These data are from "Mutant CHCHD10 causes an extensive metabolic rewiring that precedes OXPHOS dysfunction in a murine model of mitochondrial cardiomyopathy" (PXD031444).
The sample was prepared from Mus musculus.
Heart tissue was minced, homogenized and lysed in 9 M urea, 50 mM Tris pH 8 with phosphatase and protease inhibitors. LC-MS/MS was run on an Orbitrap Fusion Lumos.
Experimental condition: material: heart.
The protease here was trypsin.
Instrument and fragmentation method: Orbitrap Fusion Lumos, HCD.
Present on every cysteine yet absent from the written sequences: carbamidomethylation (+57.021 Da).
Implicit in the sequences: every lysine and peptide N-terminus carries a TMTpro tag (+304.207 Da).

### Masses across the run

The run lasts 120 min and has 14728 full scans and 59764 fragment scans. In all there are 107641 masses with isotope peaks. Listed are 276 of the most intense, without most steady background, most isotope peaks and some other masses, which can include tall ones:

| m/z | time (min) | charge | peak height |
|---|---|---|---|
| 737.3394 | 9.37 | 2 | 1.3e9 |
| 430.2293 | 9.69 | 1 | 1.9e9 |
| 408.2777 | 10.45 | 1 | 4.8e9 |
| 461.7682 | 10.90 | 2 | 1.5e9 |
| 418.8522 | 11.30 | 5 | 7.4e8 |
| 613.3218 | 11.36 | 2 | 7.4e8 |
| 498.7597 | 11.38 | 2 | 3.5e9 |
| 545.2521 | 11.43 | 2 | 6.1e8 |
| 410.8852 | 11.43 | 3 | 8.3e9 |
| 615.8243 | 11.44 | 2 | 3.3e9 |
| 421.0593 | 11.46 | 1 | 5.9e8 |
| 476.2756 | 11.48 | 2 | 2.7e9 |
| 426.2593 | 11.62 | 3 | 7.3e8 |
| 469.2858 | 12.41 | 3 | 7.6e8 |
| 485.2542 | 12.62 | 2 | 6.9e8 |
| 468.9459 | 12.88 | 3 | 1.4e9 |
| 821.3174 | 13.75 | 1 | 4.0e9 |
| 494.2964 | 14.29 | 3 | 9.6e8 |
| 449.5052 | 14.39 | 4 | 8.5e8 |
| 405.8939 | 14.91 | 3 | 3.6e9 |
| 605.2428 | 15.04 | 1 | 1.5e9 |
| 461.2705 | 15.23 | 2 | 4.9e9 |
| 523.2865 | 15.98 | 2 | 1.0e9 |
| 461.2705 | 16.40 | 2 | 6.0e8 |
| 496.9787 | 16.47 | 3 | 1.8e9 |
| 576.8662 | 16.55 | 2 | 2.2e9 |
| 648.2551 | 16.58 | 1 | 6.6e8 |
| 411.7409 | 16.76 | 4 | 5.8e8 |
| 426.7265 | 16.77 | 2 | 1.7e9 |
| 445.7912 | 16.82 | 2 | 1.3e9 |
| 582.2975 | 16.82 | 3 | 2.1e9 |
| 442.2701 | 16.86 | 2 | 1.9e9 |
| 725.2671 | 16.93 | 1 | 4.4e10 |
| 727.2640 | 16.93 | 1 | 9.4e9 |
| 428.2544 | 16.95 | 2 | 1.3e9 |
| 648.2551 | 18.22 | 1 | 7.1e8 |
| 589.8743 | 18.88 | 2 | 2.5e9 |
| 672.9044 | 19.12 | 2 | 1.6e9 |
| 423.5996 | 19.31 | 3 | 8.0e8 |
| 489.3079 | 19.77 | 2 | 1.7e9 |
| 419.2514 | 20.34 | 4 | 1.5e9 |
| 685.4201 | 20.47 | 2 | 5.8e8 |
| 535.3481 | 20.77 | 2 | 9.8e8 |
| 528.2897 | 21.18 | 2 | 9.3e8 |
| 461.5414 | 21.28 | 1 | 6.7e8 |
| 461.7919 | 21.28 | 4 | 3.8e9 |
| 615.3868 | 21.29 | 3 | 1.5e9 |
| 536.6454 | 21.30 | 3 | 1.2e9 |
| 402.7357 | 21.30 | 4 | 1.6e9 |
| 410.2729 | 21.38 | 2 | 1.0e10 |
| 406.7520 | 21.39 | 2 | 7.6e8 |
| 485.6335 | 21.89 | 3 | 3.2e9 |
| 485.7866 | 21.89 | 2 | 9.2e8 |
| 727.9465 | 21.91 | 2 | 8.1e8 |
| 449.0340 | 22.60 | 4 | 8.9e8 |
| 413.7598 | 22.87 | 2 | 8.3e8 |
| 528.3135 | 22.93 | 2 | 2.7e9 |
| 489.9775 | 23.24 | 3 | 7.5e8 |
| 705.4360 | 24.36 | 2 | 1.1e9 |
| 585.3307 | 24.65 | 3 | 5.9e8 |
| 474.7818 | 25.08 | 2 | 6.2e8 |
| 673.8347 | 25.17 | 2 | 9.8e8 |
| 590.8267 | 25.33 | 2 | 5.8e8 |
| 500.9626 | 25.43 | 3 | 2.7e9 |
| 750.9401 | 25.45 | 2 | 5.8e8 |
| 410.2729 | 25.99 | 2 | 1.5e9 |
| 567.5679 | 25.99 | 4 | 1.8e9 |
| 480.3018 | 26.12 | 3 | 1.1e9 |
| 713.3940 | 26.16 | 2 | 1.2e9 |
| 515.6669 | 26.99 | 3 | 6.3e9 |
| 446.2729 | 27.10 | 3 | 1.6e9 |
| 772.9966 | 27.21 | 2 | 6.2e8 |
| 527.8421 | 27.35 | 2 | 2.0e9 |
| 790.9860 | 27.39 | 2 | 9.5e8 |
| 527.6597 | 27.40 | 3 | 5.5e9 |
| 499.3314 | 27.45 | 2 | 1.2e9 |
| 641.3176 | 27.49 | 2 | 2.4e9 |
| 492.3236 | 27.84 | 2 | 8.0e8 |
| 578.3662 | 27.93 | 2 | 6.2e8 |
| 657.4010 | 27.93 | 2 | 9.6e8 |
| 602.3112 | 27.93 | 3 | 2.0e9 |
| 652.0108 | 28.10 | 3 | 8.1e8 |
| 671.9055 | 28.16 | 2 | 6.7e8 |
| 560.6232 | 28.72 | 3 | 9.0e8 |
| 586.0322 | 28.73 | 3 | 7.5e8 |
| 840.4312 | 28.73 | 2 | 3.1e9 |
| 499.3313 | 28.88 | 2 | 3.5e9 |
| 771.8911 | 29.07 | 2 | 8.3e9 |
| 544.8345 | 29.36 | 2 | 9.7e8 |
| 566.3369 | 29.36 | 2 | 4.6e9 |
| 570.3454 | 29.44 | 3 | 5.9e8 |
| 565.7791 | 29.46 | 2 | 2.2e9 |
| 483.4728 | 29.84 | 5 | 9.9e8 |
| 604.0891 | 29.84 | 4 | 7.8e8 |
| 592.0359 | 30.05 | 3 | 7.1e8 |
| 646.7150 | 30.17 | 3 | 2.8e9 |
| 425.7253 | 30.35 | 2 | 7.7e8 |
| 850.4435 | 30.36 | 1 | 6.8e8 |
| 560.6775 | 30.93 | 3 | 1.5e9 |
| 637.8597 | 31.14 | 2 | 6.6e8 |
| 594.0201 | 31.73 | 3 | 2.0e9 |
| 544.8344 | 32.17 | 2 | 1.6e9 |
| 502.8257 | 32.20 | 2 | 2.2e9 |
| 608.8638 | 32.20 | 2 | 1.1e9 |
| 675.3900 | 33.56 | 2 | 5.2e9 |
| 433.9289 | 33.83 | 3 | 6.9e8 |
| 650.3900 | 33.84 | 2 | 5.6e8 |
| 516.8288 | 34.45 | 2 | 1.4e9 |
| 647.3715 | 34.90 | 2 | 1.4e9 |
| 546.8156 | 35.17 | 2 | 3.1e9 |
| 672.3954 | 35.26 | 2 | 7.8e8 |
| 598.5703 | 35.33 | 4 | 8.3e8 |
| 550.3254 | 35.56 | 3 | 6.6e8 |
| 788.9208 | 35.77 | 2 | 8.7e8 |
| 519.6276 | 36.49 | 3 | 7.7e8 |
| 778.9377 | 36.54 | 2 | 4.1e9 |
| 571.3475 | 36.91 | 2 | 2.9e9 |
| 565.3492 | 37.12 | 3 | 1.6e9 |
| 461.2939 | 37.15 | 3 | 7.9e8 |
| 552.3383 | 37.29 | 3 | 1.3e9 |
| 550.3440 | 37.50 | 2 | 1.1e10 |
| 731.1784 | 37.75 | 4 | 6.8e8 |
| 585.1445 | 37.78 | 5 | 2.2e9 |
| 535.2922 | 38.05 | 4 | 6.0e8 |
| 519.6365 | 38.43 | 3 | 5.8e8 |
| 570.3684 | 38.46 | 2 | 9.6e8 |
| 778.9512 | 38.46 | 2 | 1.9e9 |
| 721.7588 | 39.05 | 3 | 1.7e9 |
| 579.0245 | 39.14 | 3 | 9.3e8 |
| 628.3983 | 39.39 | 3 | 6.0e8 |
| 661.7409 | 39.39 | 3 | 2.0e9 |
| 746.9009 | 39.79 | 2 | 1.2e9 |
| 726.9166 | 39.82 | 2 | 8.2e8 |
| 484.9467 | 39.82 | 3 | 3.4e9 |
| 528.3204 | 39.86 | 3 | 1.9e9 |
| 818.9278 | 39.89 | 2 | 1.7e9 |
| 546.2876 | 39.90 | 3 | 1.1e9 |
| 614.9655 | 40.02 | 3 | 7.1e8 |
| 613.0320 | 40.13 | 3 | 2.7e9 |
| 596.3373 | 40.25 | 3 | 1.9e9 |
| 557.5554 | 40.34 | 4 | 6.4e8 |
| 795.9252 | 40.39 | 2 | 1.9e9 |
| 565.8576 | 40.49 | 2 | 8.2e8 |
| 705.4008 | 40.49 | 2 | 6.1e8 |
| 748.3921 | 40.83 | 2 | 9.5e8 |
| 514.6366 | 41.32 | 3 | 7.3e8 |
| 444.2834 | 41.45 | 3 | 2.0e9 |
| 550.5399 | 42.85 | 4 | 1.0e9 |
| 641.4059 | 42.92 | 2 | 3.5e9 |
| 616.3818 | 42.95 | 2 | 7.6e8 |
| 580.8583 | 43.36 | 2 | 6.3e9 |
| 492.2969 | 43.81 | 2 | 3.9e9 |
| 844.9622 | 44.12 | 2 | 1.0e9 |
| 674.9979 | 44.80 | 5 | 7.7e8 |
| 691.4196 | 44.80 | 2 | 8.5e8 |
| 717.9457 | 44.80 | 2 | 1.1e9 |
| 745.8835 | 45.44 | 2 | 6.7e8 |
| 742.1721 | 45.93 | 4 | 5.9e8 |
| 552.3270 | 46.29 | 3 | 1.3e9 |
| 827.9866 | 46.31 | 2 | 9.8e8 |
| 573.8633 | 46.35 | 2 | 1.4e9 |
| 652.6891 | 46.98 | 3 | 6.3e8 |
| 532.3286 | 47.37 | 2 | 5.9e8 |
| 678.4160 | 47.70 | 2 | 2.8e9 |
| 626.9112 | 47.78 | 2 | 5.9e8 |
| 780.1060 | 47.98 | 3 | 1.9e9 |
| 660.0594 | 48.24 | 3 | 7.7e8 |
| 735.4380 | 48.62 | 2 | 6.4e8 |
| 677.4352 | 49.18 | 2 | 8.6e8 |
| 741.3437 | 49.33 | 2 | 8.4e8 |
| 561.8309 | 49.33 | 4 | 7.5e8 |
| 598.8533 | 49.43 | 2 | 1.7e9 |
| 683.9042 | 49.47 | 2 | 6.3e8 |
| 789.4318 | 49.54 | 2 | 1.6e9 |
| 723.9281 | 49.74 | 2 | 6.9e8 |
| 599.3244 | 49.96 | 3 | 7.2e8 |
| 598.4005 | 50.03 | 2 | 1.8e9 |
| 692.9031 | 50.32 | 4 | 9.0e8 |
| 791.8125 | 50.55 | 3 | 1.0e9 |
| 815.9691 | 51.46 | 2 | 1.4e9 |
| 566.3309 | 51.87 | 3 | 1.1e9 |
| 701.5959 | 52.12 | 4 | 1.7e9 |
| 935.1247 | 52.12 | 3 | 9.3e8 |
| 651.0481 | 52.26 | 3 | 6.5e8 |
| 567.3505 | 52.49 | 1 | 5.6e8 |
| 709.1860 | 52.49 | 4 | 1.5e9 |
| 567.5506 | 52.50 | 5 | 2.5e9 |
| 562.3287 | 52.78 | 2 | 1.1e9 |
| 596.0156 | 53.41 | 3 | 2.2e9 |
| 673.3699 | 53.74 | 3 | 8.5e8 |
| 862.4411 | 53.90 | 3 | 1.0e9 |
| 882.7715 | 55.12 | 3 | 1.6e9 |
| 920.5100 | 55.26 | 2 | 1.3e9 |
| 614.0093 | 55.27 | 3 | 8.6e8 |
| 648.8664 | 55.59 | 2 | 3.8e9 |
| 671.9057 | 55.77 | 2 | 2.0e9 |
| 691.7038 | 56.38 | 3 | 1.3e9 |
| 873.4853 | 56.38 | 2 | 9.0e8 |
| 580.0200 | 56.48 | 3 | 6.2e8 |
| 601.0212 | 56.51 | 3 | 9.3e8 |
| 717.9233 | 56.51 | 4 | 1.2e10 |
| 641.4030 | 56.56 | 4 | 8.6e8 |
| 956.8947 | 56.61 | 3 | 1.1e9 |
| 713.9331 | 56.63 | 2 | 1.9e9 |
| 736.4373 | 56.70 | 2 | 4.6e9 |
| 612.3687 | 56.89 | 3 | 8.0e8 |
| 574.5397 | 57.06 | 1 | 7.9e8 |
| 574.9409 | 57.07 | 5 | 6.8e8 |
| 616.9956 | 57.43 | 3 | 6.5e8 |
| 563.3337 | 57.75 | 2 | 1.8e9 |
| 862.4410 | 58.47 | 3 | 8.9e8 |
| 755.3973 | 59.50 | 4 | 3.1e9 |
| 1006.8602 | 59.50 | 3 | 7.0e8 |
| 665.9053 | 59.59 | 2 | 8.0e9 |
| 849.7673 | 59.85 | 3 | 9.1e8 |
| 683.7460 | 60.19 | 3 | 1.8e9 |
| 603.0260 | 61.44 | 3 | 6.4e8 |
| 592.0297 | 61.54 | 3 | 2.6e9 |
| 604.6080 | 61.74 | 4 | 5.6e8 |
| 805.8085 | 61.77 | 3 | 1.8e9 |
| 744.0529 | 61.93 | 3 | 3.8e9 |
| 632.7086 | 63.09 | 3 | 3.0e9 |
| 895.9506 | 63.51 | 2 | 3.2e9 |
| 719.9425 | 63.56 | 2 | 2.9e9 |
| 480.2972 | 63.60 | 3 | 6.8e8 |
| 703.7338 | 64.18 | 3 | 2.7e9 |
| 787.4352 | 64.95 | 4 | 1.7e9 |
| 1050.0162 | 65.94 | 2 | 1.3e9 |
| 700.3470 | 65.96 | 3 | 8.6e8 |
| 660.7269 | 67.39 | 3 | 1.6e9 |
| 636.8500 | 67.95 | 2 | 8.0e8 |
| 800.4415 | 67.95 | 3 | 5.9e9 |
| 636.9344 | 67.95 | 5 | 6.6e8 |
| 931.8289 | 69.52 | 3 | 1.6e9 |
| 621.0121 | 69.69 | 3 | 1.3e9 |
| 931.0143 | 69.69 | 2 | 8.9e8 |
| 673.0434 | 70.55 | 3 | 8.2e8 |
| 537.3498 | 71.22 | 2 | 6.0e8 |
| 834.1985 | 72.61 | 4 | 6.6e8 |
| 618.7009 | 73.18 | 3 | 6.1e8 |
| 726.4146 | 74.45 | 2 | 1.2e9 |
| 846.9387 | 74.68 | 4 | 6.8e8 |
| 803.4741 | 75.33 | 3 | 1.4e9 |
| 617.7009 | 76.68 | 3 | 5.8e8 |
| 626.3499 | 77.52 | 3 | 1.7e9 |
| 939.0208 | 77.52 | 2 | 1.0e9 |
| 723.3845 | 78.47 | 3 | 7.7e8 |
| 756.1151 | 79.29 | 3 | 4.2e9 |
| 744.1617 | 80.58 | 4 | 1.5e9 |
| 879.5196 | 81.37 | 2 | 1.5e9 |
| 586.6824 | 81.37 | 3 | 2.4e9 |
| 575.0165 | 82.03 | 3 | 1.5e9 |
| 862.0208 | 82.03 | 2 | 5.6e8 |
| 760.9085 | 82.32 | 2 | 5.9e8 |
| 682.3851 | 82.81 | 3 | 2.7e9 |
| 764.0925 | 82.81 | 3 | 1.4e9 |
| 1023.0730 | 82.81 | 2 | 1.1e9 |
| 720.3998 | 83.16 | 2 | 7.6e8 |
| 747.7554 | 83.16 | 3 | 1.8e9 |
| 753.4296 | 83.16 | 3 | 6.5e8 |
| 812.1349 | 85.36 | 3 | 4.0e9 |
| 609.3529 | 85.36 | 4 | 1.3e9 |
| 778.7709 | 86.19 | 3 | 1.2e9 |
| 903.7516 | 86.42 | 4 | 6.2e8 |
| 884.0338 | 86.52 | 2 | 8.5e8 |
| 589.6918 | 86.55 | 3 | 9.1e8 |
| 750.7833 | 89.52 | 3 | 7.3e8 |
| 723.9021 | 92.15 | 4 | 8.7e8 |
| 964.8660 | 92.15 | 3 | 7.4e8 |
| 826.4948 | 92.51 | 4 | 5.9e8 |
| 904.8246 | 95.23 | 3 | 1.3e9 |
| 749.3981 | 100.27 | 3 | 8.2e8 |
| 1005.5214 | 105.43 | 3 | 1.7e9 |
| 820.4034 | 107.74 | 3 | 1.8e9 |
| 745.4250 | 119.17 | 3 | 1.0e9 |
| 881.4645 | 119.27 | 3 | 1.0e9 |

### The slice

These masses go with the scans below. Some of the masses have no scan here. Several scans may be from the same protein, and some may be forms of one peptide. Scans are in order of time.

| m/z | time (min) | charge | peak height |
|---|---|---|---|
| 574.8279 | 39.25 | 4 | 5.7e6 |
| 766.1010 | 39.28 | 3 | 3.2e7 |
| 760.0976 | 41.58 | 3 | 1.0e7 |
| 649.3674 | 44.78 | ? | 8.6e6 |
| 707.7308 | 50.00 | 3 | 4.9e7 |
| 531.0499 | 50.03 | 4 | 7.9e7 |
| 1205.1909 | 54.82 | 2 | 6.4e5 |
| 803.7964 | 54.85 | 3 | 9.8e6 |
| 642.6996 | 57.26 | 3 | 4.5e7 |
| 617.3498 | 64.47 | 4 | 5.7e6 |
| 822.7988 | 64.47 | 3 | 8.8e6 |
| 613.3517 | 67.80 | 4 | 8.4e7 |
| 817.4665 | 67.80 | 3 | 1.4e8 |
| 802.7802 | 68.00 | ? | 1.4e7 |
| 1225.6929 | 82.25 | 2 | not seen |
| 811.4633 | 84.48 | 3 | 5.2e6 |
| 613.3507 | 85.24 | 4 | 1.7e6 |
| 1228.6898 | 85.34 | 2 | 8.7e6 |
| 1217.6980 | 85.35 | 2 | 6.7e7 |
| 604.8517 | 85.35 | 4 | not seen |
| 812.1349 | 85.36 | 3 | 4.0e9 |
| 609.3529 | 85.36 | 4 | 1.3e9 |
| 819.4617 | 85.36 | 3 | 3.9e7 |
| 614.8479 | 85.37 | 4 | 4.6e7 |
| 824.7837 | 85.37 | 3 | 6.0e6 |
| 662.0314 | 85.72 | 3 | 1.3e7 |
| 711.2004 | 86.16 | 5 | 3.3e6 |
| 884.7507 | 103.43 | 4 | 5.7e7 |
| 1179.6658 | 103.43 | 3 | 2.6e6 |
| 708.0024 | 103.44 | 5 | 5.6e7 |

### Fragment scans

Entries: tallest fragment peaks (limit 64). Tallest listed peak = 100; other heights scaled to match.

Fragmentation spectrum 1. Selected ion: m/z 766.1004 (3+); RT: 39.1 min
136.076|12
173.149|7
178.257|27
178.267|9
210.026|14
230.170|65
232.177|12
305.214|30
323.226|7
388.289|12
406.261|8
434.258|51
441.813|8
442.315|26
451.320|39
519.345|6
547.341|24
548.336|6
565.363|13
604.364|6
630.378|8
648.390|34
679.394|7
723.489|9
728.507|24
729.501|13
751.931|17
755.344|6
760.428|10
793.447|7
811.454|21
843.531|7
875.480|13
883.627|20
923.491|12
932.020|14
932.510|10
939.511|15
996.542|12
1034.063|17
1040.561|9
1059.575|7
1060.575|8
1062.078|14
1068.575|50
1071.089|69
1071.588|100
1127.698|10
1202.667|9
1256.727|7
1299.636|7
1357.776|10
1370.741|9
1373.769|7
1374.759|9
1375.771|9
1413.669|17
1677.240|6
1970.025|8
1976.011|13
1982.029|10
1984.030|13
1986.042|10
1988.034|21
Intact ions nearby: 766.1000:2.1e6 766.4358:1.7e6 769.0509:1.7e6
Match: ELTYQTEEDKK (firm, 99%)
Source protein: Myosin-6 (Myh6, Q02566)
Annotation:
ion	m/z
Imm-Y	136.076
whole tag	305.214
a1	406.261
b1	434.258
y2++	442.315
y1	451.320
a2	519.345
b2	547.341
b3-H2O	630.378
b3	648.390
y6++	679.394
parent-NH3+++	760.428
b4-H2O	793.447
b4	811.454
y9++	875.480
y2	883.627
b10++	923.491
y10++	932.020
b5	939.511
b6	1040.561
y4	1127.698
y5	1256.727
y6	1357.776
b9	1413.669

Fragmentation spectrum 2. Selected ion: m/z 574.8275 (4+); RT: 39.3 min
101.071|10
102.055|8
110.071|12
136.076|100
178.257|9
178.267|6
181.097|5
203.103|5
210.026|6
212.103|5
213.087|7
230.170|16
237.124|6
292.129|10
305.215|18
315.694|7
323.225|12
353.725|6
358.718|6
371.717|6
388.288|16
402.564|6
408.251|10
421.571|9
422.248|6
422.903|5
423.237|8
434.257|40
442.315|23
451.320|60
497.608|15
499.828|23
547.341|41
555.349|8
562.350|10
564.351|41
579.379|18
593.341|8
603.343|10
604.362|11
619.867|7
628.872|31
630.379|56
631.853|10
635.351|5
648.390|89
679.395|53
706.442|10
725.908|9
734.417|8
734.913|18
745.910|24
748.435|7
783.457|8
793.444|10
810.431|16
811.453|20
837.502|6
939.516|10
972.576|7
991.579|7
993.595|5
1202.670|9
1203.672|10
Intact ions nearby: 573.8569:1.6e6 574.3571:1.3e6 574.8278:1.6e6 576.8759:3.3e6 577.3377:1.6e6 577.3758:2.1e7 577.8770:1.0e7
Same neutral mass as scan 1, at another charge and at about the same time. Recurring here: that scan's b1, b2, b3, b4, b5, y1, y2++ and y6++.
Match: ELTYQTEEDKK (firm, 99%)
Source protein: Myosin-6 (Myh6, Q02566)
Annotation:
ion	m/z
Imm-Q	101.071
Imm-E	102.055
Imm-Y	136.076
int YQ	292.129
whole tag	305.215
b1	434.257
y2++	442.315
y1	451.320
y3++	499.828
b2	547.341
y4-H2O++	555.349
y4++	564.351
y5-H2O++	619.867
y5++	628.872
b3-H2O	630.379
b3	648.390
y6++	679.395
y7-H2O++	734.417
y7-NH3++	734.913
a4	783.457
b4-H2O	793.444
b4	811.453
b5	939.516

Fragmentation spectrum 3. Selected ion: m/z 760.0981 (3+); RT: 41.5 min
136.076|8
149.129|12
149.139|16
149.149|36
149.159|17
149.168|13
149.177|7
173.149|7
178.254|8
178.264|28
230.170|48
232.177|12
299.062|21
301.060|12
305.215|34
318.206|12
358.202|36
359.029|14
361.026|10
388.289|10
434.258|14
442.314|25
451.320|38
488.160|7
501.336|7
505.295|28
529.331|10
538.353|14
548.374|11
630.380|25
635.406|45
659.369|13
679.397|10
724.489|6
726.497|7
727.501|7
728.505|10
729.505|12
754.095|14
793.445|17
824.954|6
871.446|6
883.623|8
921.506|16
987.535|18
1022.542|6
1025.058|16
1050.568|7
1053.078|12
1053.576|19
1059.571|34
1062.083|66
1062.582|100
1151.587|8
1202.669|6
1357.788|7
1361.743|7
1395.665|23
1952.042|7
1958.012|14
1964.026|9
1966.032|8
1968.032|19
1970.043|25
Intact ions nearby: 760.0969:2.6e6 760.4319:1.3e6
Relative to scan 1, this peptide measures about 18.01 Da lighter. Recurring here: that scan's b1, y1, y2, y2++, y6 and y6++. Shifted by that mass: that scan's b3 to 630.380, b4 to 793.445, b5 to 921.506, b6 to 1022.542, b9 to 1395.665.
Match: ELT(-h2o)YQTEEDKK (fair, 70%) or E(-h2o)LTYQTEEDKK (speculative, 5%)
Source protein: Myosin-6 (Myh6, Q02566), if the peptide is right
Annotation, taking the likeliest candidate:
ion	m/z
Imm-Y	136.076
whole tag	305.215
b1	434.258
y2++	442.314
y1	451.320
b2-H2O	529.331
b3	630.380
y6++	679.397
parent-H2O+++	754.095
b4	793.445
y8++	824.954
y2	883.623
b5	921.506
b6	1022.542
b7	1151.587
y6	1357.788
b9	1395.665

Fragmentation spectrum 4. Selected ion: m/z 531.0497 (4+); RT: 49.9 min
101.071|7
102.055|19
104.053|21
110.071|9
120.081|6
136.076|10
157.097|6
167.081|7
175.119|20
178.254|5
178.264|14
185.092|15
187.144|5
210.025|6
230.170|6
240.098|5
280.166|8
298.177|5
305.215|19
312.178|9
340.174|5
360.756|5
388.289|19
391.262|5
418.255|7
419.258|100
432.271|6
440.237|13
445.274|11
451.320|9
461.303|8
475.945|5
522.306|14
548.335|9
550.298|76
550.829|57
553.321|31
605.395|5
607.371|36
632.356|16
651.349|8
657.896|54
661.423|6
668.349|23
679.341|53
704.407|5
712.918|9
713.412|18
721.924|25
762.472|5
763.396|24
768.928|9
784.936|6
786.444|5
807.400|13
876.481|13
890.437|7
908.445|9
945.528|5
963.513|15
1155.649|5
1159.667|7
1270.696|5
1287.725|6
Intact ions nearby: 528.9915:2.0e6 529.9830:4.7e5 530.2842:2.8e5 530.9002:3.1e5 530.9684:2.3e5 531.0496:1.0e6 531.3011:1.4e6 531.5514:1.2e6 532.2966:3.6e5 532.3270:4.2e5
Match: NMEQTIKDLQHR (firm, 99%)
Source protein: Myosin-6 (Myh6, Q02566) (or a close relative)
Annotation:
ion	m/z
Imm-Q	101.071
Imm-E	102.055
Imm-M	104.053
Imm-H	110.071
y1	175.119
whole tag	305.215
y2	312.178
a1	391.262
b1	419.258
y3	440.237
a2	522.306
int KD	548.335
b2	550.298
y6++	550.829
y4	553.321
y7++	607.371
a3	651.349
y8++	657.896
int IKD	661.423
y5	668.349
b3	679.341
y9-H2O++	712.918
y9-NH3++	713.412
y9++	721.924
int TIKD	762.472
b8++	784.936
y10++	786.444
b4	807.400
b5-H2O	890.437
b5	908.445

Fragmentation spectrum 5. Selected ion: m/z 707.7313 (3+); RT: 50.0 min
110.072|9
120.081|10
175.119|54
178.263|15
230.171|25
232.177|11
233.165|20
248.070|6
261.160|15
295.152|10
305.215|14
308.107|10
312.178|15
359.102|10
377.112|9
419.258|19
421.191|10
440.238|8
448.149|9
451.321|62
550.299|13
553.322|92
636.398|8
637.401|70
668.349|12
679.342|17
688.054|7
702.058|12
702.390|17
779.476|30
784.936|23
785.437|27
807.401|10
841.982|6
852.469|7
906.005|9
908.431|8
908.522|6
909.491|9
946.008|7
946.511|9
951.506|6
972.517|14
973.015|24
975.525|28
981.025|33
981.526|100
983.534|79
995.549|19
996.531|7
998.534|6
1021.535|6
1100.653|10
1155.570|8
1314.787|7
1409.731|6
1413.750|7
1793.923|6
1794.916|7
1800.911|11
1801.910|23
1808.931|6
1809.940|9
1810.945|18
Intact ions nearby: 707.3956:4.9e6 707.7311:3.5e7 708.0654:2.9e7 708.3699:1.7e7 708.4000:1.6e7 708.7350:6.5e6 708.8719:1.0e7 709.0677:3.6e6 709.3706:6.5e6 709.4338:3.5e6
The same neutral mass as scan 4, at another charge and at about the same time. Recurring here: that scan's b3, b4, b8++, y1, y2, y3, y4 and y5.
Match: NMEQTIKDLQHR (firm, 99%)
Source protein: Myosin-6 (Myh6, Q02566) (or a close relative)
Annotation:
ion	m/z
Imm-H	110.072
y1	175.119
y2-NH3	295.152
whole tag	305.215
y2	312.178
b1	419.258
y3	440.238
b2	550.299
y4	553.322
y5	668.349
b3	679.342
parent-NH3+++	702.058
parent-NH3+++ isotope	702.390
b8++	784.936
b8++ isotope	785.437
b4	807.401
b6	1021.535
y6	1100.653
y8	1314.787

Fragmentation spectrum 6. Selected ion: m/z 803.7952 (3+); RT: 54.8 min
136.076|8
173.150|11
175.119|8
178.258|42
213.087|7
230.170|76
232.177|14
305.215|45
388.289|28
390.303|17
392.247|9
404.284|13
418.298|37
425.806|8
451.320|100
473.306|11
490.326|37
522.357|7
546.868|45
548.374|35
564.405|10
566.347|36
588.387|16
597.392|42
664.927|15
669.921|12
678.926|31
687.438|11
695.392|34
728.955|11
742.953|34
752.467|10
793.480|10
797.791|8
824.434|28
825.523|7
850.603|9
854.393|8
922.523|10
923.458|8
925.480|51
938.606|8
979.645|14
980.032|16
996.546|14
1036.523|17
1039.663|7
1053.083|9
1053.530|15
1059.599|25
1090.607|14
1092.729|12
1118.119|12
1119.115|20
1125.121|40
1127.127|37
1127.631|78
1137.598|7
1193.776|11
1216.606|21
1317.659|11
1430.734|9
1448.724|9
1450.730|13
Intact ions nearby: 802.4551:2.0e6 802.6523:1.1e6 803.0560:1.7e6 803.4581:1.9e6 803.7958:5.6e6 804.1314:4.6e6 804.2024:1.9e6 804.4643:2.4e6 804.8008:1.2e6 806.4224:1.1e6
Match: IKELTYQTEEDK (firm, 99%)
Source protein: Myosin-6 (Myh6, Q02566)
Annotation:
ion	m/z
Imm-Y	136.076
whole tag	305.215
a1	390.303
b1	418.298
b2++	425.806
y1	451.320
b3++	490.326
b4++	546.868
y2	566.347
b5-H2O++	588.387
b5++	597.392
b6-H2O++	669.921
b6++	678.926
y3	695.392
b7++	742.953
b8++	793.480
parent-H2O+++	797.791
y4	824.434
b2	850.603
b10++	922.523
y5	925.480
b3	979.645
b11++	980.032
y11++	996.546
b4	1092.729
b5	1193.776
y7	1216.606
y8	1317.659
y9	1430.734

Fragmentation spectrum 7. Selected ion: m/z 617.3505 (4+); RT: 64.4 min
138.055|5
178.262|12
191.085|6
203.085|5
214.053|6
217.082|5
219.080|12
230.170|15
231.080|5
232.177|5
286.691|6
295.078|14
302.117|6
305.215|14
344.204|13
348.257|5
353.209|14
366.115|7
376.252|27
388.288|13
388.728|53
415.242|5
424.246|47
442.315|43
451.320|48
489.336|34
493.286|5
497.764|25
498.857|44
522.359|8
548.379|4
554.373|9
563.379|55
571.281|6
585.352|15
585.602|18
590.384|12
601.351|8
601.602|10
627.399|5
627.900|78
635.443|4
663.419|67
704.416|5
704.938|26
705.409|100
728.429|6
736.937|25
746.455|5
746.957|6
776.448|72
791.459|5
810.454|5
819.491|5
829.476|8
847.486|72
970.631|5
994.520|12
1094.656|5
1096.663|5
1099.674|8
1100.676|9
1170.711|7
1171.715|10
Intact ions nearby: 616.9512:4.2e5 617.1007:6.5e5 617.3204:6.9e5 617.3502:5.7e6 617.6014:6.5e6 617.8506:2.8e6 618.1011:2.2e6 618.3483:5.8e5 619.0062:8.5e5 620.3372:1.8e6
Match: AITDAAM(ox)M(ox)AEELKK (firm, 99%)
Source protein: Myosin-6 (Myh6, Q02566) (or a close relative)
Annotation:
ion	m/z
int AM(ox)-CO	191.085
int TD	217.082
int AM(ox)	219.080
int M(ox)M(ox)	295.078
whole tag	305.215
a1	348.257
int AM(ox)M(ox)	366.115
b1	376.252
y2++	442.315
y1	451.320
b2	489.336
y3++	498.857
y4-H2O++	554.373
y4++	563.379
b3	590.384
parent-CH4SO++++	601.351
parent-CH4SO++++ isotope	601.602
y5++	627.900
y6++	663.419
y7-CH4SO++	704.938
b4	705.409
y7-NH3++	728.429
y7++	736.937
b5	776.448
y8++	810.454
a6	819.491
b6-H2O	829.476
b6	847.486
b7	994.520

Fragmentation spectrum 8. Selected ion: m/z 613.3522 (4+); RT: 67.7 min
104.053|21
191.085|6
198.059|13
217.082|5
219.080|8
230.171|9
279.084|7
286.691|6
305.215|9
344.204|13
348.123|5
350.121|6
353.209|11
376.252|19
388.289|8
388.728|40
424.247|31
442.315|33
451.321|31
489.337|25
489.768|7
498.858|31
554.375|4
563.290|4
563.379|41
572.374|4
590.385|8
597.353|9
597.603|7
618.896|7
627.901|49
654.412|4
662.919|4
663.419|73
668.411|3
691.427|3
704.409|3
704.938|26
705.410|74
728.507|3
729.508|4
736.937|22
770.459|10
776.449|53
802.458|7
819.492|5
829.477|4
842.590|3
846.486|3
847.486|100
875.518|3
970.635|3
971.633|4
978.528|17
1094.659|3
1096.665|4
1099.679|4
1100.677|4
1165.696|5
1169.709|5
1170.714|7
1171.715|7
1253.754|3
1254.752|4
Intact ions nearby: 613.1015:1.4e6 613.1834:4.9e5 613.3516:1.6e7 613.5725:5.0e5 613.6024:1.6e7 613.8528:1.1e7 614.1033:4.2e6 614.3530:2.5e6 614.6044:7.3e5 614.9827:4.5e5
Relative to scan 7, the neutral mass is about 15.99 Da lighter. Recurring here: scan 7's b6, y1, y2++, y3++, y4++, y5++, y6++ and y7++. Shifted by that mass, divided by the ion's charge: that scan's b7 to 978.528, y8++ to 802.458.
Match: AITDAAMM(ox)AEELKK (firm, 99%)
Source protein: Myosin-6 (Myh6, Q02566) (or a close relative)
Annotation:
ion	m/z
Imm-M	104.053
int M(ox)A-CO	191.085
int TD	217.082
int M(ox)A	219.080
int MM(ox)	279.084
whole tag	305.215
int M(ox)AE	348.123
int AMM(ox)	350.121
b1	376.252
y2++	442.315
y1	451.321
b2	489.337
y3++	498.858
y4-H2O++	554.375
y4++	563.379
b3-H2O	572.374
b3	590.385
parent-CH4SO++++	597.353
parent-CH4SO++++ isotope	597.603
y5-H2O++	618.896
y5++	627.901
y6-H2O++	654.412
y6++	663.419
y7-CH4SO++	704.938
b4	705.410
y7++	736.937
y8-CH4SO++	770.459
b5	776.449
y8++	802.458
a6	819.492
b6-H2O	829.477
b6	847.486
b7	978.528

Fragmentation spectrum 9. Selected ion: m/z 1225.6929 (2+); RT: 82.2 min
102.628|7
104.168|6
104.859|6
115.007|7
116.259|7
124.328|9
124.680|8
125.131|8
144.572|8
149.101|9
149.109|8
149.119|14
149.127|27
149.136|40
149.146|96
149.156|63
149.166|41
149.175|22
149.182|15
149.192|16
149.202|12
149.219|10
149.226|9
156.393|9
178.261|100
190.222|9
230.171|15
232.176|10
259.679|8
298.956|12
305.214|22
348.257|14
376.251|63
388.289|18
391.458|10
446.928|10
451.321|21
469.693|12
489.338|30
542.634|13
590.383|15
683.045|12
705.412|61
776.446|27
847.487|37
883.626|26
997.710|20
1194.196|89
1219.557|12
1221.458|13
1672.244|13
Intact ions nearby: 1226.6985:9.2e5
The same neutral mass as scan 8, at another charge, but 15 min later. Shared peaks include scan 8's b1, b2, b3, b4, b5, b6 and y1.
Match: AITDAAMM(ox)AEELKK (tentative, 55%) or AITDAAM(ox)MAEELKK (tentative, 45%)
Source protein: Myosin-6 (Myh6, Q02566) (or a close relative)
Annotation, taking the likeliest candidate:
ion	m/z
whole tag	305.214
a1	348.257
b1	376.251
y1	451.321
b2	489.338
b3	590.383
b4	705.412
b5	776.446
b6	847.487
y2	883.626

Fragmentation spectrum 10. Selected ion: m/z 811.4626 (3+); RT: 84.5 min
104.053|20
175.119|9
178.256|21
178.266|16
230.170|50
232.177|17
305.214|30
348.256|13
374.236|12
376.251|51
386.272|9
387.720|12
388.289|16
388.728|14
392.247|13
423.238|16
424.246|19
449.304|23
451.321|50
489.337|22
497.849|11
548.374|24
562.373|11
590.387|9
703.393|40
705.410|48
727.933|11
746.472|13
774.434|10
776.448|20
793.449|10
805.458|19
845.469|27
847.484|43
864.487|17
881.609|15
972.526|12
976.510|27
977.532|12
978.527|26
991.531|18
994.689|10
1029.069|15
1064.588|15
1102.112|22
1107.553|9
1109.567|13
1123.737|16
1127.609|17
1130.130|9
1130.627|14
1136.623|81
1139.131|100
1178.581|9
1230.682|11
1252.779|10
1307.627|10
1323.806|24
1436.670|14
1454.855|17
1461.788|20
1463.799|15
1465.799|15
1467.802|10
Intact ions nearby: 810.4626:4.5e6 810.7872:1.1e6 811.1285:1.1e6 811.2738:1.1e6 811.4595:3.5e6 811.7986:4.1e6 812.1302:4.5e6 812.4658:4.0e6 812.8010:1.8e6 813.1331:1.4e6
Relative to scan 8, this peptide measures about 18.01 Da lighter. Recurring here: that scan's b1, b2, b3, b4, b5, b6, b7 and y1. Shifted by that mass, divided by the ion's charge: that scan's y7++ to 727.933, y8++ to 793.449.
Match: AITDAAMM(ox)AE(-h2o)ELKK (fair, 70%) or AITDAAMM(ox)AEE(-h2o)LKK (speculative, 15%)
Source protein: Myosin-6 (Myh6, Q02566) (or a close relative)
Annotation, taking the likeliest candidate:
ion	m/z
Imm-M	104.053
whole tag	305.214
a1	348.256
b1	376.251
y1	451.321
b2	489.337
b3	590.387
b4	705.410
y7++	727.933
b5	776.448
y8++	793.449
parent-H2O+++	805.458
b6	847.484
y10++	864.487
y12++	972.526
b7	978.527
b13++	991.531
y13++	1029.069
b8-H2O	1107.553
b9-H2O	1178.581
b10	1307.627
b11	1436.670
y7	1454.855

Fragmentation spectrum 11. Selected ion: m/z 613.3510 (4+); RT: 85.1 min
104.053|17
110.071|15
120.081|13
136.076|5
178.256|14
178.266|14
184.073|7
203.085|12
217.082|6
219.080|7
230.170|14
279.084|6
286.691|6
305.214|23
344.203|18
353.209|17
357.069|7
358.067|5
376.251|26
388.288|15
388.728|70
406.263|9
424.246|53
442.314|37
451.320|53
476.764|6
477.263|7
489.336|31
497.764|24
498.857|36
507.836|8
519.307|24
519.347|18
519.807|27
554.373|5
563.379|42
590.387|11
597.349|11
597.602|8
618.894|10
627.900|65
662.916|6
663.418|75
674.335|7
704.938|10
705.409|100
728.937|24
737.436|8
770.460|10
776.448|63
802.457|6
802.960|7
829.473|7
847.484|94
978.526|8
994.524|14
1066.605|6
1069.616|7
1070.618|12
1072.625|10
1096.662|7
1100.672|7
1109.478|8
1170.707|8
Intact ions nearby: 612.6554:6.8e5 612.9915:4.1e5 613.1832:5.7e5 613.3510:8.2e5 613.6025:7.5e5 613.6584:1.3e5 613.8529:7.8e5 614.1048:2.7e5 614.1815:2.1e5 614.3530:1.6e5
The same precursor as scan 8, but 17 min later. A modification may sit on another residue here, which would move the fragments between the two sites. Shared peaks include that scan's b6, y1, y2++, y3++, y4++, y5++, y6++ and y8++.
Match: AITDAAM(ox)MAEELKK (firm, 98%)
Source protein: Myosin-6 (Myh6, Q02566) (or a close relative)
Annotation:
ion	m/z
Imm-M	104.053
int MA	203.085
int TD	217.082
int AM(ox)	219.080
int M(ox)M	279.084
whole tag	305.214
b1	376.251
y2++	442.314
y1	451.320
b2	489.336
y3++	498.857
y4-H2O++	554.373
y4++	563.379
b3	590.387
parent-CH4SO++++	597.349
parent-CH4SO++++ isotope	597.602
y5-H2O++	618.894
y5++	627.900
y6++	663.418
b4	705.409
y7++	728.937
y8-CH4SO++	770.460
b5	776.448
y8++	802.457
y8++ isotope	802.960
b6-H2O	829.473
b6	847.484
b7	994.524

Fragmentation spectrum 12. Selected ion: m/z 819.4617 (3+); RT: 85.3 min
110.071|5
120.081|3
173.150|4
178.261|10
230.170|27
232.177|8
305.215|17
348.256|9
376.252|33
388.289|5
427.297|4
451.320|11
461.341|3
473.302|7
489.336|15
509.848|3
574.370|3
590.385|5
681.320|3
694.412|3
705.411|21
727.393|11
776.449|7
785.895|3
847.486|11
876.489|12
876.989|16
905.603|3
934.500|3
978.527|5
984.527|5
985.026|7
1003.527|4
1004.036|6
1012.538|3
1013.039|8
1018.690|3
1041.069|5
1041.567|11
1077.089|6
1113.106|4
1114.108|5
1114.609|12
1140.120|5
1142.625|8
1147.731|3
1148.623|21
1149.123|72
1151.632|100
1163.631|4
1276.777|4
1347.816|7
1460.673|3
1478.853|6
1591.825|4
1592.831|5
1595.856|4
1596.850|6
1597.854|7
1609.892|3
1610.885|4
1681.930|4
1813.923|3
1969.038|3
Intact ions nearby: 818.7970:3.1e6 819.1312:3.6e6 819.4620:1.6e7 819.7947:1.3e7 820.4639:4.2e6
Compared with scan 8, this peptide measures about 5.98 Da heavier. Shared peaks include scan 8's b1, b2, b3, b4, b5, b6, b7 and y1.
Match: AITDAAMMAEELKK and a sodium ion in place of a proton (+21.982 Da), position not fixed by the fragments (good, 90%)
Source protein: Myosin-6 (Myh6, Q02566) (or a close relative)
Annotation:
ion	m/z
whole tag	305.215
a1	348.256
b1	376.252
y1	451.320
a2	461.341
b2	489.336
y4++	574.370
b3	590.385
b4	705.411
b5	776.449
b6	847.486
y10++	876.489
y10++ isotope	876.989
b7	978.527
y12++	984.527
y12++ isotope	985.026
b13++	1003.527
b13++ isotope	1004.036
y13++	1041.069
y13++ isotope	1041.567
y4	1147.731
y5	1276.777
y6	1347.816
b11	1460.673
y7	1478.853
y8	1609.892
y8 isotope	1610.885

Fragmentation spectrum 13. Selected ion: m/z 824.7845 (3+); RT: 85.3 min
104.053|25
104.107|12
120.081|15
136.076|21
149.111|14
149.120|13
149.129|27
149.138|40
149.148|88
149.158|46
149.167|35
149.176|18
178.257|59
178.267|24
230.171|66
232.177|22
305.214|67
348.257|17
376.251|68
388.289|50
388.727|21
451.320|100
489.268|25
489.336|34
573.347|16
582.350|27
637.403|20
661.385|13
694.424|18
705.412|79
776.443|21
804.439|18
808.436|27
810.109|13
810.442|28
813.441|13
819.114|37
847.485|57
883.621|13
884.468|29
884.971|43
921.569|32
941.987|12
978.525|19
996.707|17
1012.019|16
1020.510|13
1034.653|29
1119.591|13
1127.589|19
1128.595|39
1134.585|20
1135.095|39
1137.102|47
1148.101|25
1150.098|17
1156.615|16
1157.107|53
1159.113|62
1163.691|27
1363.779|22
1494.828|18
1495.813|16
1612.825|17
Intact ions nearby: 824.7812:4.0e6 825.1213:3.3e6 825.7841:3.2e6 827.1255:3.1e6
Compared with scan 7, this peptide measures about 5.96 Da heavier. The peaks in common include that scan's b1, b2, b4, b5, b6 and y1. Moved by the same mass, divided by the ion's charge: scan 7's y8++ to 813.441.
Match: AITDAAMMAEELKK and a calcium ion in place of two protons (+37.947 Da), position not fixed by the fragments (good, 90%)
Source protein: Myosin-6 (Myh6, Q02566) (or a close relative)
Annotation:
ion	m/z
Imm-M	104.053
whole tag	305.214
a1	348.257
b1	376.251
y1	451.320
b2	489.336
y4-H2O++	573.347
y4++	582.350
b4	705.412
b5	776.443
y8-H2O++	804.439
y8++	813.441
parent-NH3+++	819.114
b6	847.485
y2	883.621
y10++	884.468
y10++ isotope	884.971
y11++	941.987
b7	978.525
y3	996.707
y4	1163.691
y6	1363.779
y7	1494.828

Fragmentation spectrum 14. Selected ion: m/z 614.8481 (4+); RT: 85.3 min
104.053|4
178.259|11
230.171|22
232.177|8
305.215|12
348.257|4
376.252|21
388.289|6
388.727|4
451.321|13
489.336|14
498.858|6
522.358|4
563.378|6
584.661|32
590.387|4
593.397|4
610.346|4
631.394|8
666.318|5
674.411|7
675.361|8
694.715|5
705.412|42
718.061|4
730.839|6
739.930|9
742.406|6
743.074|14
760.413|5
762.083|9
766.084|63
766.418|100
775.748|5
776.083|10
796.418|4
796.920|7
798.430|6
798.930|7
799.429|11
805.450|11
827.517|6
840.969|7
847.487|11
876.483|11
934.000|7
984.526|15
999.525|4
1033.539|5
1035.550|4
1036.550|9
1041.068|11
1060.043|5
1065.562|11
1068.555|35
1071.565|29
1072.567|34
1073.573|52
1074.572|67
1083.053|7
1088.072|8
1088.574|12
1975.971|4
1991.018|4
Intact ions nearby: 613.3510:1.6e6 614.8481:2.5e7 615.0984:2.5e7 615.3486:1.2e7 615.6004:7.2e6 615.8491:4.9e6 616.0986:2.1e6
The same neutral mass as scan 12, at another charge and at about the same time. A modification may sit on another residue here, which would move the fragments between the two sites. Recurring here: scan 12's b2, b3, b4, b6, y1, y10++, y12++ and y13++.
Match: AITDAAMMAEELKK with a sodium ion in place of a proton (+21.982 Da); the site is not settled (good, 90%)
Source protein: Myosin-6 (Myh6, Q02566) (or a close relative)
Annotation:
ion	m/z
Imm-M	104.053
whole tag	305.215
a1	348.257
b1	376.252
y1	451.321
b2	489.336
y3++	498.858
y4++	563.378
y10+++	584.661
b3	590.387
parent-H2O++++	610.346
y6++	674.411
b4	705.412
y7++	739.930
y8++	805.450
y9++	840.969
b6	847.487
y10++	876.483
y11++	934.000
y12++	984.526
y13++	1041.068

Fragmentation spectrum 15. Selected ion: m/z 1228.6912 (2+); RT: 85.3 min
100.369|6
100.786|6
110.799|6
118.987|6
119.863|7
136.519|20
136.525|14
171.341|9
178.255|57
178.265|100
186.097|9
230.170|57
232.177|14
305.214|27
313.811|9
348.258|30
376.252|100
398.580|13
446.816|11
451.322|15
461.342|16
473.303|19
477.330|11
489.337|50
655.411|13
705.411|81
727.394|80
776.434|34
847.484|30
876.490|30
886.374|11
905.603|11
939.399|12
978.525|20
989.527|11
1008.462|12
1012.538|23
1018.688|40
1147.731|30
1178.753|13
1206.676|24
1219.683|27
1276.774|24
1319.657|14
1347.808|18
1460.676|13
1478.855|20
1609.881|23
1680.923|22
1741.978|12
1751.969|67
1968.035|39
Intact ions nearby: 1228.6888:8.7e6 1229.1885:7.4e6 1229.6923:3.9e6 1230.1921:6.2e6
The same neutral mass as scan 14, in a different charge state and at about the same time. A modification may sit on another residue here, which would move the fragments between the two sites. The peaks in common include scan 14's b1, b2, b4, b6, y1 and y10++.
Match: AITDAAMMAEELKK and a sodium ion in place of a proton (+21.982 Da), position not fixed by the fragments (good, 90%)
Source protein: Myosin-6 (Myh6, Q02566) (or a close relative)
Annotation:
ion	m/z
whole tag	305.214
a1	348.258
b1	376.252
y1	451.322
a2	461.342
b2	489.337
b4	705.411
b6	847.484
y10++	876.490
b7	978.525
y4	1147.731
parent-H2O++	1219.683
y5	1276.774
y6	1347.808
b11	1460.676
y7	1478.855
y8	1609.881
y9	1680.923
y10	1751.969
y12	1968.035

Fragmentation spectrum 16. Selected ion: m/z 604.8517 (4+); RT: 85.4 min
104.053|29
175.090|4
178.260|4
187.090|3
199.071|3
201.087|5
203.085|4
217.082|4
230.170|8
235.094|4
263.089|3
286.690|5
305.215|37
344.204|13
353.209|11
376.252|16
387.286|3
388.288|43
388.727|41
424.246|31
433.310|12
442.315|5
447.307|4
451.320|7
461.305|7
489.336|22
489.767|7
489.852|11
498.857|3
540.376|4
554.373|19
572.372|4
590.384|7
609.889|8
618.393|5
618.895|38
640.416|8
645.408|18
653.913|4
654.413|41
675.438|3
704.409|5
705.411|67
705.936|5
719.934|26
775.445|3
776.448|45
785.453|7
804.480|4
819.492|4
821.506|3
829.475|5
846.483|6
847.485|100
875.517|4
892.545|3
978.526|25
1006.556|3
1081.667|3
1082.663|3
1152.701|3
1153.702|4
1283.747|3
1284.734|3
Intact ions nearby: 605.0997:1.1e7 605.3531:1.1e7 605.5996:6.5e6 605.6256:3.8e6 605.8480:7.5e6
Compared with scan 11, this peptide measures about 34.00 Da lighter. The peaks in common include scan 11's b2, b3, b4, b5, b6, y1, y2++ and y3++. Shifted by that mass, divided by the ion's charge: scan 11's y8++ to 785.453.
Match: AITDAAMMAEE(-h2o)LKK (good, 85%)
Source protein: Myosin-6 (Myh6, Q02566) (or a close relative)
Annotation:
ion	m/z
Imm-M	104.053
int AM-CO	175.090
int TD-H2O	199.071
int AE	201.087
int AM	203.085
int TD	217.082
int MM-CO	235.094
int MM	263.089
whole tag	305.215
b1	376.252
y1-H2O	433.310
y2++	442.315
y1	451.320
b2	489.336
y3++	498.857
y4++	554.373
b3-H2O	572.372
b3	590.384
y5-H2O++	609.889
y5++	618.895
y6-H2O++	645.408
y6++	654.413
b4	705.411
y7++	719.934
b5	776.448
y8++	785.453
a6	819.492
b6-H2O	829.475
b6	847.485
b7	978.526

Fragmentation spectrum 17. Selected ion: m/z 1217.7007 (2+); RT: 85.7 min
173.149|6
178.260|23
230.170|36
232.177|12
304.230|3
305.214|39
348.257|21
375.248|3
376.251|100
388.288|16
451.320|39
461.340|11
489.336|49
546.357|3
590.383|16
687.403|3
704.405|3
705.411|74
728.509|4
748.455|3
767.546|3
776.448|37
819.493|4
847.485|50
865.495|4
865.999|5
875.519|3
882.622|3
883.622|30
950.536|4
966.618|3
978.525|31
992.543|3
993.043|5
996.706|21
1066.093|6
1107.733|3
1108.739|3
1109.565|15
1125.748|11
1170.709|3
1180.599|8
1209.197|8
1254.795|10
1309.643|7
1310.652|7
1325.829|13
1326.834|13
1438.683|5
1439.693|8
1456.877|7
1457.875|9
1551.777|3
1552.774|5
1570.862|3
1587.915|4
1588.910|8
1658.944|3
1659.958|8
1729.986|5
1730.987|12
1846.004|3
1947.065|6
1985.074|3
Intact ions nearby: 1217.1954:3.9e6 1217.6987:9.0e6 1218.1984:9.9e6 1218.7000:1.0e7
Against scan 11, the neutral mass is about 15.99 Da lighter. Recurring here: that scan's b1, b2, b3, b4, b5, b6 and y1. Moved by the same mass: scan 11's b7 to 978.525.
Match: AITDAAMMAEELKK (firm, 99%)
Source protein: Myosin-6 (Myh6, Q02566) (or a close relative)
Annotation:
ion	m/z
whole tag	305.214
a1	348.257
b1	376.251
y1	451.320
a2	461.340
b2	489.336
b3	590.383
b4-H2O	687.403
b4	705.411
a5	748.455
b5	776.448
a6	819.493
b6	847.485
y10++	865.495
y10++ isotope	865.999
y2	883.622
a7	950.536
b7	978.525
b13++	992.543
b13++ isotope	993.043
y3	996.706
y4-H2O	1107.733
y4-H2O isotope	1108.739
b8	1109.565
y4	1125.748
b9	1180.599
y5	1254.795
b10	1309.643
b10 isotope	1310.652
y6	1325.829
y6 isotope	1326.834
b11	1438.683
b11 isotope	1439.693
y7	1456.877
y7 isotope	1457.875
b12	1551.777
b12 isotope	1552.774
y8	1587.915
y9	1658.944
y10	1729.986

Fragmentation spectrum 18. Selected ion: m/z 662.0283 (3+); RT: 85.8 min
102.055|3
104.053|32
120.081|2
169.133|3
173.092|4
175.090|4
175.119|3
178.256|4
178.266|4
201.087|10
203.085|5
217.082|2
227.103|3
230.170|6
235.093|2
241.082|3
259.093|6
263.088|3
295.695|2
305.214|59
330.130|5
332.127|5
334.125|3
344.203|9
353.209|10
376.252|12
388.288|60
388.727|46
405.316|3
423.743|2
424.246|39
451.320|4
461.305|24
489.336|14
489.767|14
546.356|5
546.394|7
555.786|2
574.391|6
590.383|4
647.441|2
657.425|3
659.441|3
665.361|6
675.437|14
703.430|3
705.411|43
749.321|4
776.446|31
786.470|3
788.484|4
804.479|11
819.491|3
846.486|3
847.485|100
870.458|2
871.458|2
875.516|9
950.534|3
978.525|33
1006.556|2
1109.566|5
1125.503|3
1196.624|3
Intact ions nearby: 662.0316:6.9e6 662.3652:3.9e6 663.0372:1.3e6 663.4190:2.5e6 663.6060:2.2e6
Against scan 16, this peptide measures about 432.31 Da lighter. Shared peaks include scan 16's b1, b2, b3, b4, b5, b6, b7 and y1.
Match: AITDAAMMAEE(-h2o)LK (fair, 65%)
Source protein: Myosin-6 (Myh6, Q02566) (or a close relative), if the peptide is right
Annotation:
ion	m/z
Imm-E	102.055
Imm-M	104.053
int AE-CO	173.092
int AM-CO	175.090
int AE	201.087
int AM	203.085
int TD	217.082
int MM-CO	235.093
int EE(-h2o)	241.082
int MM	263.088
whole tag	305.214
int MAE	332.127
int AMM	334.125
b1	376.252
y1	451.320
b2	489.336
y2-H2O	546.394
b3	590.383
y3-H2O	657.425
y3	675.437
b4	705.411
b5	776.446
y4-H2O	786.470
y4	804.479
a6	819.491
b6	847.485
y5	875.516
a7	950.534
b7	978.525
y6	1006.556
b8	1109.566

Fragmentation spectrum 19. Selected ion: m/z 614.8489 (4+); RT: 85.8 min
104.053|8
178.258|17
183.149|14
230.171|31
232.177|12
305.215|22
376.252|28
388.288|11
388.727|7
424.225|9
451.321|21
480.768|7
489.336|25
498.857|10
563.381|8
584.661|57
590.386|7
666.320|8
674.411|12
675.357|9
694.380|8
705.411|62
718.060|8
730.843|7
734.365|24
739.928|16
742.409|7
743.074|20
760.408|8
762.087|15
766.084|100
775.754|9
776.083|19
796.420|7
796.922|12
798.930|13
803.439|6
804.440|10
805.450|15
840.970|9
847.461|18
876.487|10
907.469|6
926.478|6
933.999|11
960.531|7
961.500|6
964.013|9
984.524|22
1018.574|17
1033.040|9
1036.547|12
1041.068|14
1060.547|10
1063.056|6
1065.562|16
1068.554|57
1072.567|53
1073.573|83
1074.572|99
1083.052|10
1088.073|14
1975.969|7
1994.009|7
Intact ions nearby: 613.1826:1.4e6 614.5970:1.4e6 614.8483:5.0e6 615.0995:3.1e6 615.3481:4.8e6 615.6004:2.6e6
The same neutral mass as scan 15, in a different charge state and at about the same time. A modification may sit on another residue here, which would move the fragments between the two sites. The peaks in common include scan 15's b1, b2, b4, y1 and y10++.
Match: AITDAAMMAEELKK plus a sodium ion in place of a proton (+21.982 Da), site not determined (good, 90%)
Source protein: Myosin-6 (Myh6, Q02566) (or a close relative)
Annotation:
ion	m/z
Imm-M	104.053
whole tag	305.215
b1	376.252
y1	451.321
b2	489.336
y3++	498.857
y4++	563.381
y10+++	584.661
b3	590.386
y6++	674.411
y13+++	694.380
b4	705.411
y7++	739.928
y8++	805.450
y9++	840.970
y10++	876.487
y11++	933.999
y12++	984.524
y13++	1041.068

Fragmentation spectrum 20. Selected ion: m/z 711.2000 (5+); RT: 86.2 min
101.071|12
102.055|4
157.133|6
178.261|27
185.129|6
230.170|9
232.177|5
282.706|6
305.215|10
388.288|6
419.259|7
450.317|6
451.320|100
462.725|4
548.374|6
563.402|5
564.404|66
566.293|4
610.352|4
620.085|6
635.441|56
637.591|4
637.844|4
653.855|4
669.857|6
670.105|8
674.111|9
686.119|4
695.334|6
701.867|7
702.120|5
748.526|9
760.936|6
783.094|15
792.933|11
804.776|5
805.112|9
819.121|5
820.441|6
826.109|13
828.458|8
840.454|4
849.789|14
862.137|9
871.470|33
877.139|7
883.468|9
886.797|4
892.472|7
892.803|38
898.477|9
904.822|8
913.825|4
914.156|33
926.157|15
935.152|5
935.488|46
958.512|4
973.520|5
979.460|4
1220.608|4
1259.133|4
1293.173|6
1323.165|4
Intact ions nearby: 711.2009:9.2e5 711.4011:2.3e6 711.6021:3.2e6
Match: NM(ox)EQTIKDLQHRLDEAEQIALK (firm, 99%)
Source protein: Myosin-6 (Myh6, Q02566) (or a close relative)
Annotation:
ion	m/z
Imm-Q	101.071
Imm-E	102.055
int IA-CO	157.133
int IA	185.129
y2++	282.706
whole tag	305.215
b1	419.259
y1	451.320
y2	564.404
b2	566.293
y3	635.441
b3	695.334
y4	748.526
b14+++	783.094
b8++	792.933
b15+++	826.109
b16+++	849.789
b17+++	892.803
b18+++	935.488
b11-NH3++	973.520

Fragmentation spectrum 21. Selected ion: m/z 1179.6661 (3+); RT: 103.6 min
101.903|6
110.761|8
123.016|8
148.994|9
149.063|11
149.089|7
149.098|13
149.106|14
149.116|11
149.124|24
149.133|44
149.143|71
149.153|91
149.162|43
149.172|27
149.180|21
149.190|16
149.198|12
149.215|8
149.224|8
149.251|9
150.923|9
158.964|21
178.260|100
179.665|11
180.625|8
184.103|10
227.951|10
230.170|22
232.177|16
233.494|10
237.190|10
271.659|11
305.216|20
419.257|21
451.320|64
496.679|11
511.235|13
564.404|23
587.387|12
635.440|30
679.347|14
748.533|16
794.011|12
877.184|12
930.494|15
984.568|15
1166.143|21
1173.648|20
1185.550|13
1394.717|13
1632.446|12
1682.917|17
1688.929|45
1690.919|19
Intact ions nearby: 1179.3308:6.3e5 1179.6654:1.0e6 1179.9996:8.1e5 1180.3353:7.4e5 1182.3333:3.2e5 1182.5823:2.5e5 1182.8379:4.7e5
Match: NMEQTIKDLQHRLDEAEQIALK with an M+1 precursor (good, 90%)
Source protein: Myosin-6 (Myh6, Q02566) (or a close relative)
Annotation:
ion	m/z
whole tag	305.216
b1	419.257
y1	451.320
y2	564.404
y3	635.440
b3	679.347
y4	748.533
y14++	984.568
b14++	1166.143
parent-NH3+++	1173.648
b18++	1394.717

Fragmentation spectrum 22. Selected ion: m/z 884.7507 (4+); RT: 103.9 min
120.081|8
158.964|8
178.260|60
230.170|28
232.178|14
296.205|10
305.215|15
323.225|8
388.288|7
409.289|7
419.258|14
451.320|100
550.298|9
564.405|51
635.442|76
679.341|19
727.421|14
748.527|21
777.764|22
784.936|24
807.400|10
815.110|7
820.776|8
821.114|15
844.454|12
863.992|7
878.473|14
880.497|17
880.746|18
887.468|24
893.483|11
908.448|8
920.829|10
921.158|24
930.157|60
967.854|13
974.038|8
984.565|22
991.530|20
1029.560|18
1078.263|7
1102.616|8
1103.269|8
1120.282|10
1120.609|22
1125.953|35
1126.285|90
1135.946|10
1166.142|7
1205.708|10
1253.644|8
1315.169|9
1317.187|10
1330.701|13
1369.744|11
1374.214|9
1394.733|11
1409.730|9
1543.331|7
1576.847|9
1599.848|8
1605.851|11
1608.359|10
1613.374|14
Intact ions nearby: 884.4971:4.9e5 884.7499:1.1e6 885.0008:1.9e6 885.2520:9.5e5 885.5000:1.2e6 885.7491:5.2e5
Against scan 20, this peptide measures about 15.99 Da lighter. Shared peaks include scan 20's b1, y1, y2, y3 and y4. Shifted by that mass, divided by the ion's charge: that scan's b2 to 550.298, b3 to 679.341, b8++ to 784.936, b14+++ to 777.764, b15+++ to 820.776.
Match: NMEQTIKDLQHRLDEAEQIALK (firm, 99%)
Source protein: Myosin-6 (Myh6, Q02566) (or a close relative)
Annotation:
ion	m/z
whole tag	305.215
b1	419.258
y1	451.320
b2	550.298
y2	564.405
y3	635.442
b3	679.341
b7++	727.421
y4	748.527
b14+++	777.764
b8++	784.936
b4	807.400
b15+++	820.776
b15+++ isotope	821.114
b16+++	844.454
y12++	863.992
parent-NH3++++	880.497
parent-NH3++++ isotope	880.746
b17+++	887.468
b5	908.448
b18+++	930.157
b19+++	967.854
b11++	974.038
y14++	984.565
b20+++	991.530
b14++	1166.142
y8	1205.708
b17++	1330.701
b18++	1394.733
b21++	1543.331

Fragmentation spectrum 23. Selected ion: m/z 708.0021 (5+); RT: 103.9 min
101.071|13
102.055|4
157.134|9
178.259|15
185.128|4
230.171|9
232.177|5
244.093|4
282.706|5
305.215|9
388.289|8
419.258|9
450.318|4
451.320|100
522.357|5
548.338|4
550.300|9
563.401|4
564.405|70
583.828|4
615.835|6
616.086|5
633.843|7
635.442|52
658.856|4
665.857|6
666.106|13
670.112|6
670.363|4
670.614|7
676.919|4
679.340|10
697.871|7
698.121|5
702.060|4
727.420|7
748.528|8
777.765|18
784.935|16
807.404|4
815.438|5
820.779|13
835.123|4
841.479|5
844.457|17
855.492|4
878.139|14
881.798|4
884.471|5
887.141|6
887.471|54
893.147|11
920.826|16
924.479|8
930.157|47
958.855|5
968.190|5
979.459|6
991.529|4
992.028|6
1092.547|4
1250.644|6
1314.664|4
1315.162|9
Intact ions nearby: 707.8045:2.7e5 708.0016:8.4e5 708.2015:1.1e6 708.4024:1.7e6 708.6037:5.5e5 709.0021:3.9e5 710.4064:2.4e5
The same neutral mass as scan 22, in a different charge state and at about the same time. The peaks in common include scan 22's b16+++, b17+++, b18+++, b20+++, y1, y2, y3 and y4.
Match: NMEQTIKDLQHRLDEAEQIALK (firm, 99%)
Source protein: Myosin-6 (Myh6, Q02566) (or a close relative)
Annotation:
ion	m/z
Imm-Q	101.071
Imm-E	102.055
int IA-CO	157.134
int IA	185.128
y2++	282.706
whole tag	305.215
b1	419.258
y1	451.320
int KD	548.338
b2	550.300
y2	564.405
y3	635.442
b3	679.340
b7++	727.420
y4	748.528
b14+++	777.765
b8++	784.935
b4	807.404
b15+++	820.779
b9++	841.479
b16+++	844.457
b17+++	887.471
b18+++	930.157
b20+++	991.529

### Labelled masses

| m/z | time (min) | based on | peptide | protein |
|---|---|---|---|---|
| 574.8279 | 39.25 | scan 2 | ELTYQTEEDKK | Myh6 |
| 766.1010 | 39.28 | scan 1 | ELTYQTEEDKK | Myh6 |
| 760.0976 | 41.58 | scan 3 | ELT(-h2o)YQTEEDKK (uncertain) | Myh6, if the peptide is right |
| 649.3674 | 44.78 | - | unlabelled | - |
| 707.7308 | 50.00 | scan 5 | NMEQTIKDLQHR | Myh6 (or a close relative) |
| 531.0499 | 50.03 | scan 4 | NMEQTIKDLQHR | Myh6 (or a close relative) |
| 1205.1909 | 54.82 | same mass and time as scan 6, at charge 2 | IKELTYQTEEDK | Myh6 |
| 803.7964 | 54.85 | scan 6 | IKELTYQTEEDK | Myh6 |
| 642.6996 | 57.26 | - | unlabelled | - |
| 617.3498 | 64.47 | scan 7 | AITDAAM(ox)M(ox)AEELKK | Myh6 (or a close relative) |
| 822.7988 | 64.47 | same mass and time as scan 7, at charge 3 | AITDAAM(ox)M(ox)AEELKK | Myh6 (or a close relative) |
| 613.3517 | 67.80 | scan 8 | AITDAAMM(ox)AEELKK | Myh6 (or a close relative) |
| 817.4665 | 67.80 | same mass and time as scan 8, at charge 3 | AITDAAMM(ox)AEELKK | Myh6 (or a close relative) |
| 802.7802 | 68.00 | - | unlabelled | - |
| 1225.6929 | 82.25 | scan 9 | AITDAAMM(ox)AEELKK (site uncertain) | Myh6 (or a close relative) |
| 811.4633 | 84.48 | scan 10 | AITDAAMM(ox)AE(-h2o)ELKK (site uncertain) | Myh6 (or a close relative) |
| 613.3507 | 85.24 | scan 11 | AITDAAM(ox)MAEELKK | Myh6 (or a close relative) |
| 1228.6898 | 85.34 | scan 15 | AITDAAMMAEELKK plus a sodium ion in place of a proton (+21.982 Da), site not determined | Myh6 (or a close relative) |
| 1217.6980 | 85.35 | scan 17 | AITDAAMMAEELKK | Myh6 (or a close relative) |
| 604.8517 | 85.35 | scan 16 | AITDAAMMAEE(-h2o)LKK | Myh6 (or a close relative) |
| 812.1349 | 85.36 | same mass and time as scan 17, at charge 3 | AITDAAMMAEELKK | Myh6 (or a close relative) |
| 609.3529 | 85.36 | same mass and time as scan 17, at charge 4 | AITDAAMMAEELKK | Myh6 (or a close relative) |
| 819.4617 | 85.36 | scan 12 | AITDAAMMAEELKK with a sodium ion in place of a proton (+21.982 Da) (unlocalised) | Myh6 (or a close relative) |
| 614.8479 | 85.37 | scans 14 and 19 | AITDAAMMAEELKK and a sodium ion in place of a proton (+21.982 Da), position not fixed by the fragments | Myh6 (or a close relative) |
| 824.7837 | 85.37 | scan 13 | AITDAAMMAEELKK with a calcium ion in place of two protons (+37.947 Da); the site is not settled | Myh6 (or a close relative) |
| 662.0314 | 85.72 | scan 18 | AITDAAMMAEE(-h2o)LK (uncertain) | Myh6 (or a close relative), if the peptide is right |
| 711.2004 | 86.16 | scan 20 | NM(ox)EQTIKDLQHRLDEAEQIALK | Myh6 (or a close relative) |
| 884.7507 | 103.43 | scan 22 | NMEQTIKDLQHRLDEAEQIALK | Myh6 (or a close relative) |
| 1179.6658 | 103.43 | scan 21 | NMEQTIKDLQHRLDEAEQIALK with an M+1 precursor | Myh6 (or a close relative) |
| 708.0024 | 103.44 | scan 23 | NMEQTIKDLQHRLDEAEQIALK | Myh6 (or a close relative) |

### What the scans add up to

- Scans 1, 2, 4, 5, 6, 7, 8, 9, 10, 11, 12, 13, 14, 15, 16, 17, 19, 20, 21, 22 and 23: 5 peptides of Myosin-6 (Myh6, Q02566). These scans cover residues 1760-1773, 1787-1808 and 1849-1861 of its 1938 residues. 3 of the peptides could also come from a close relative. Scans 3 and 18 may belong here too.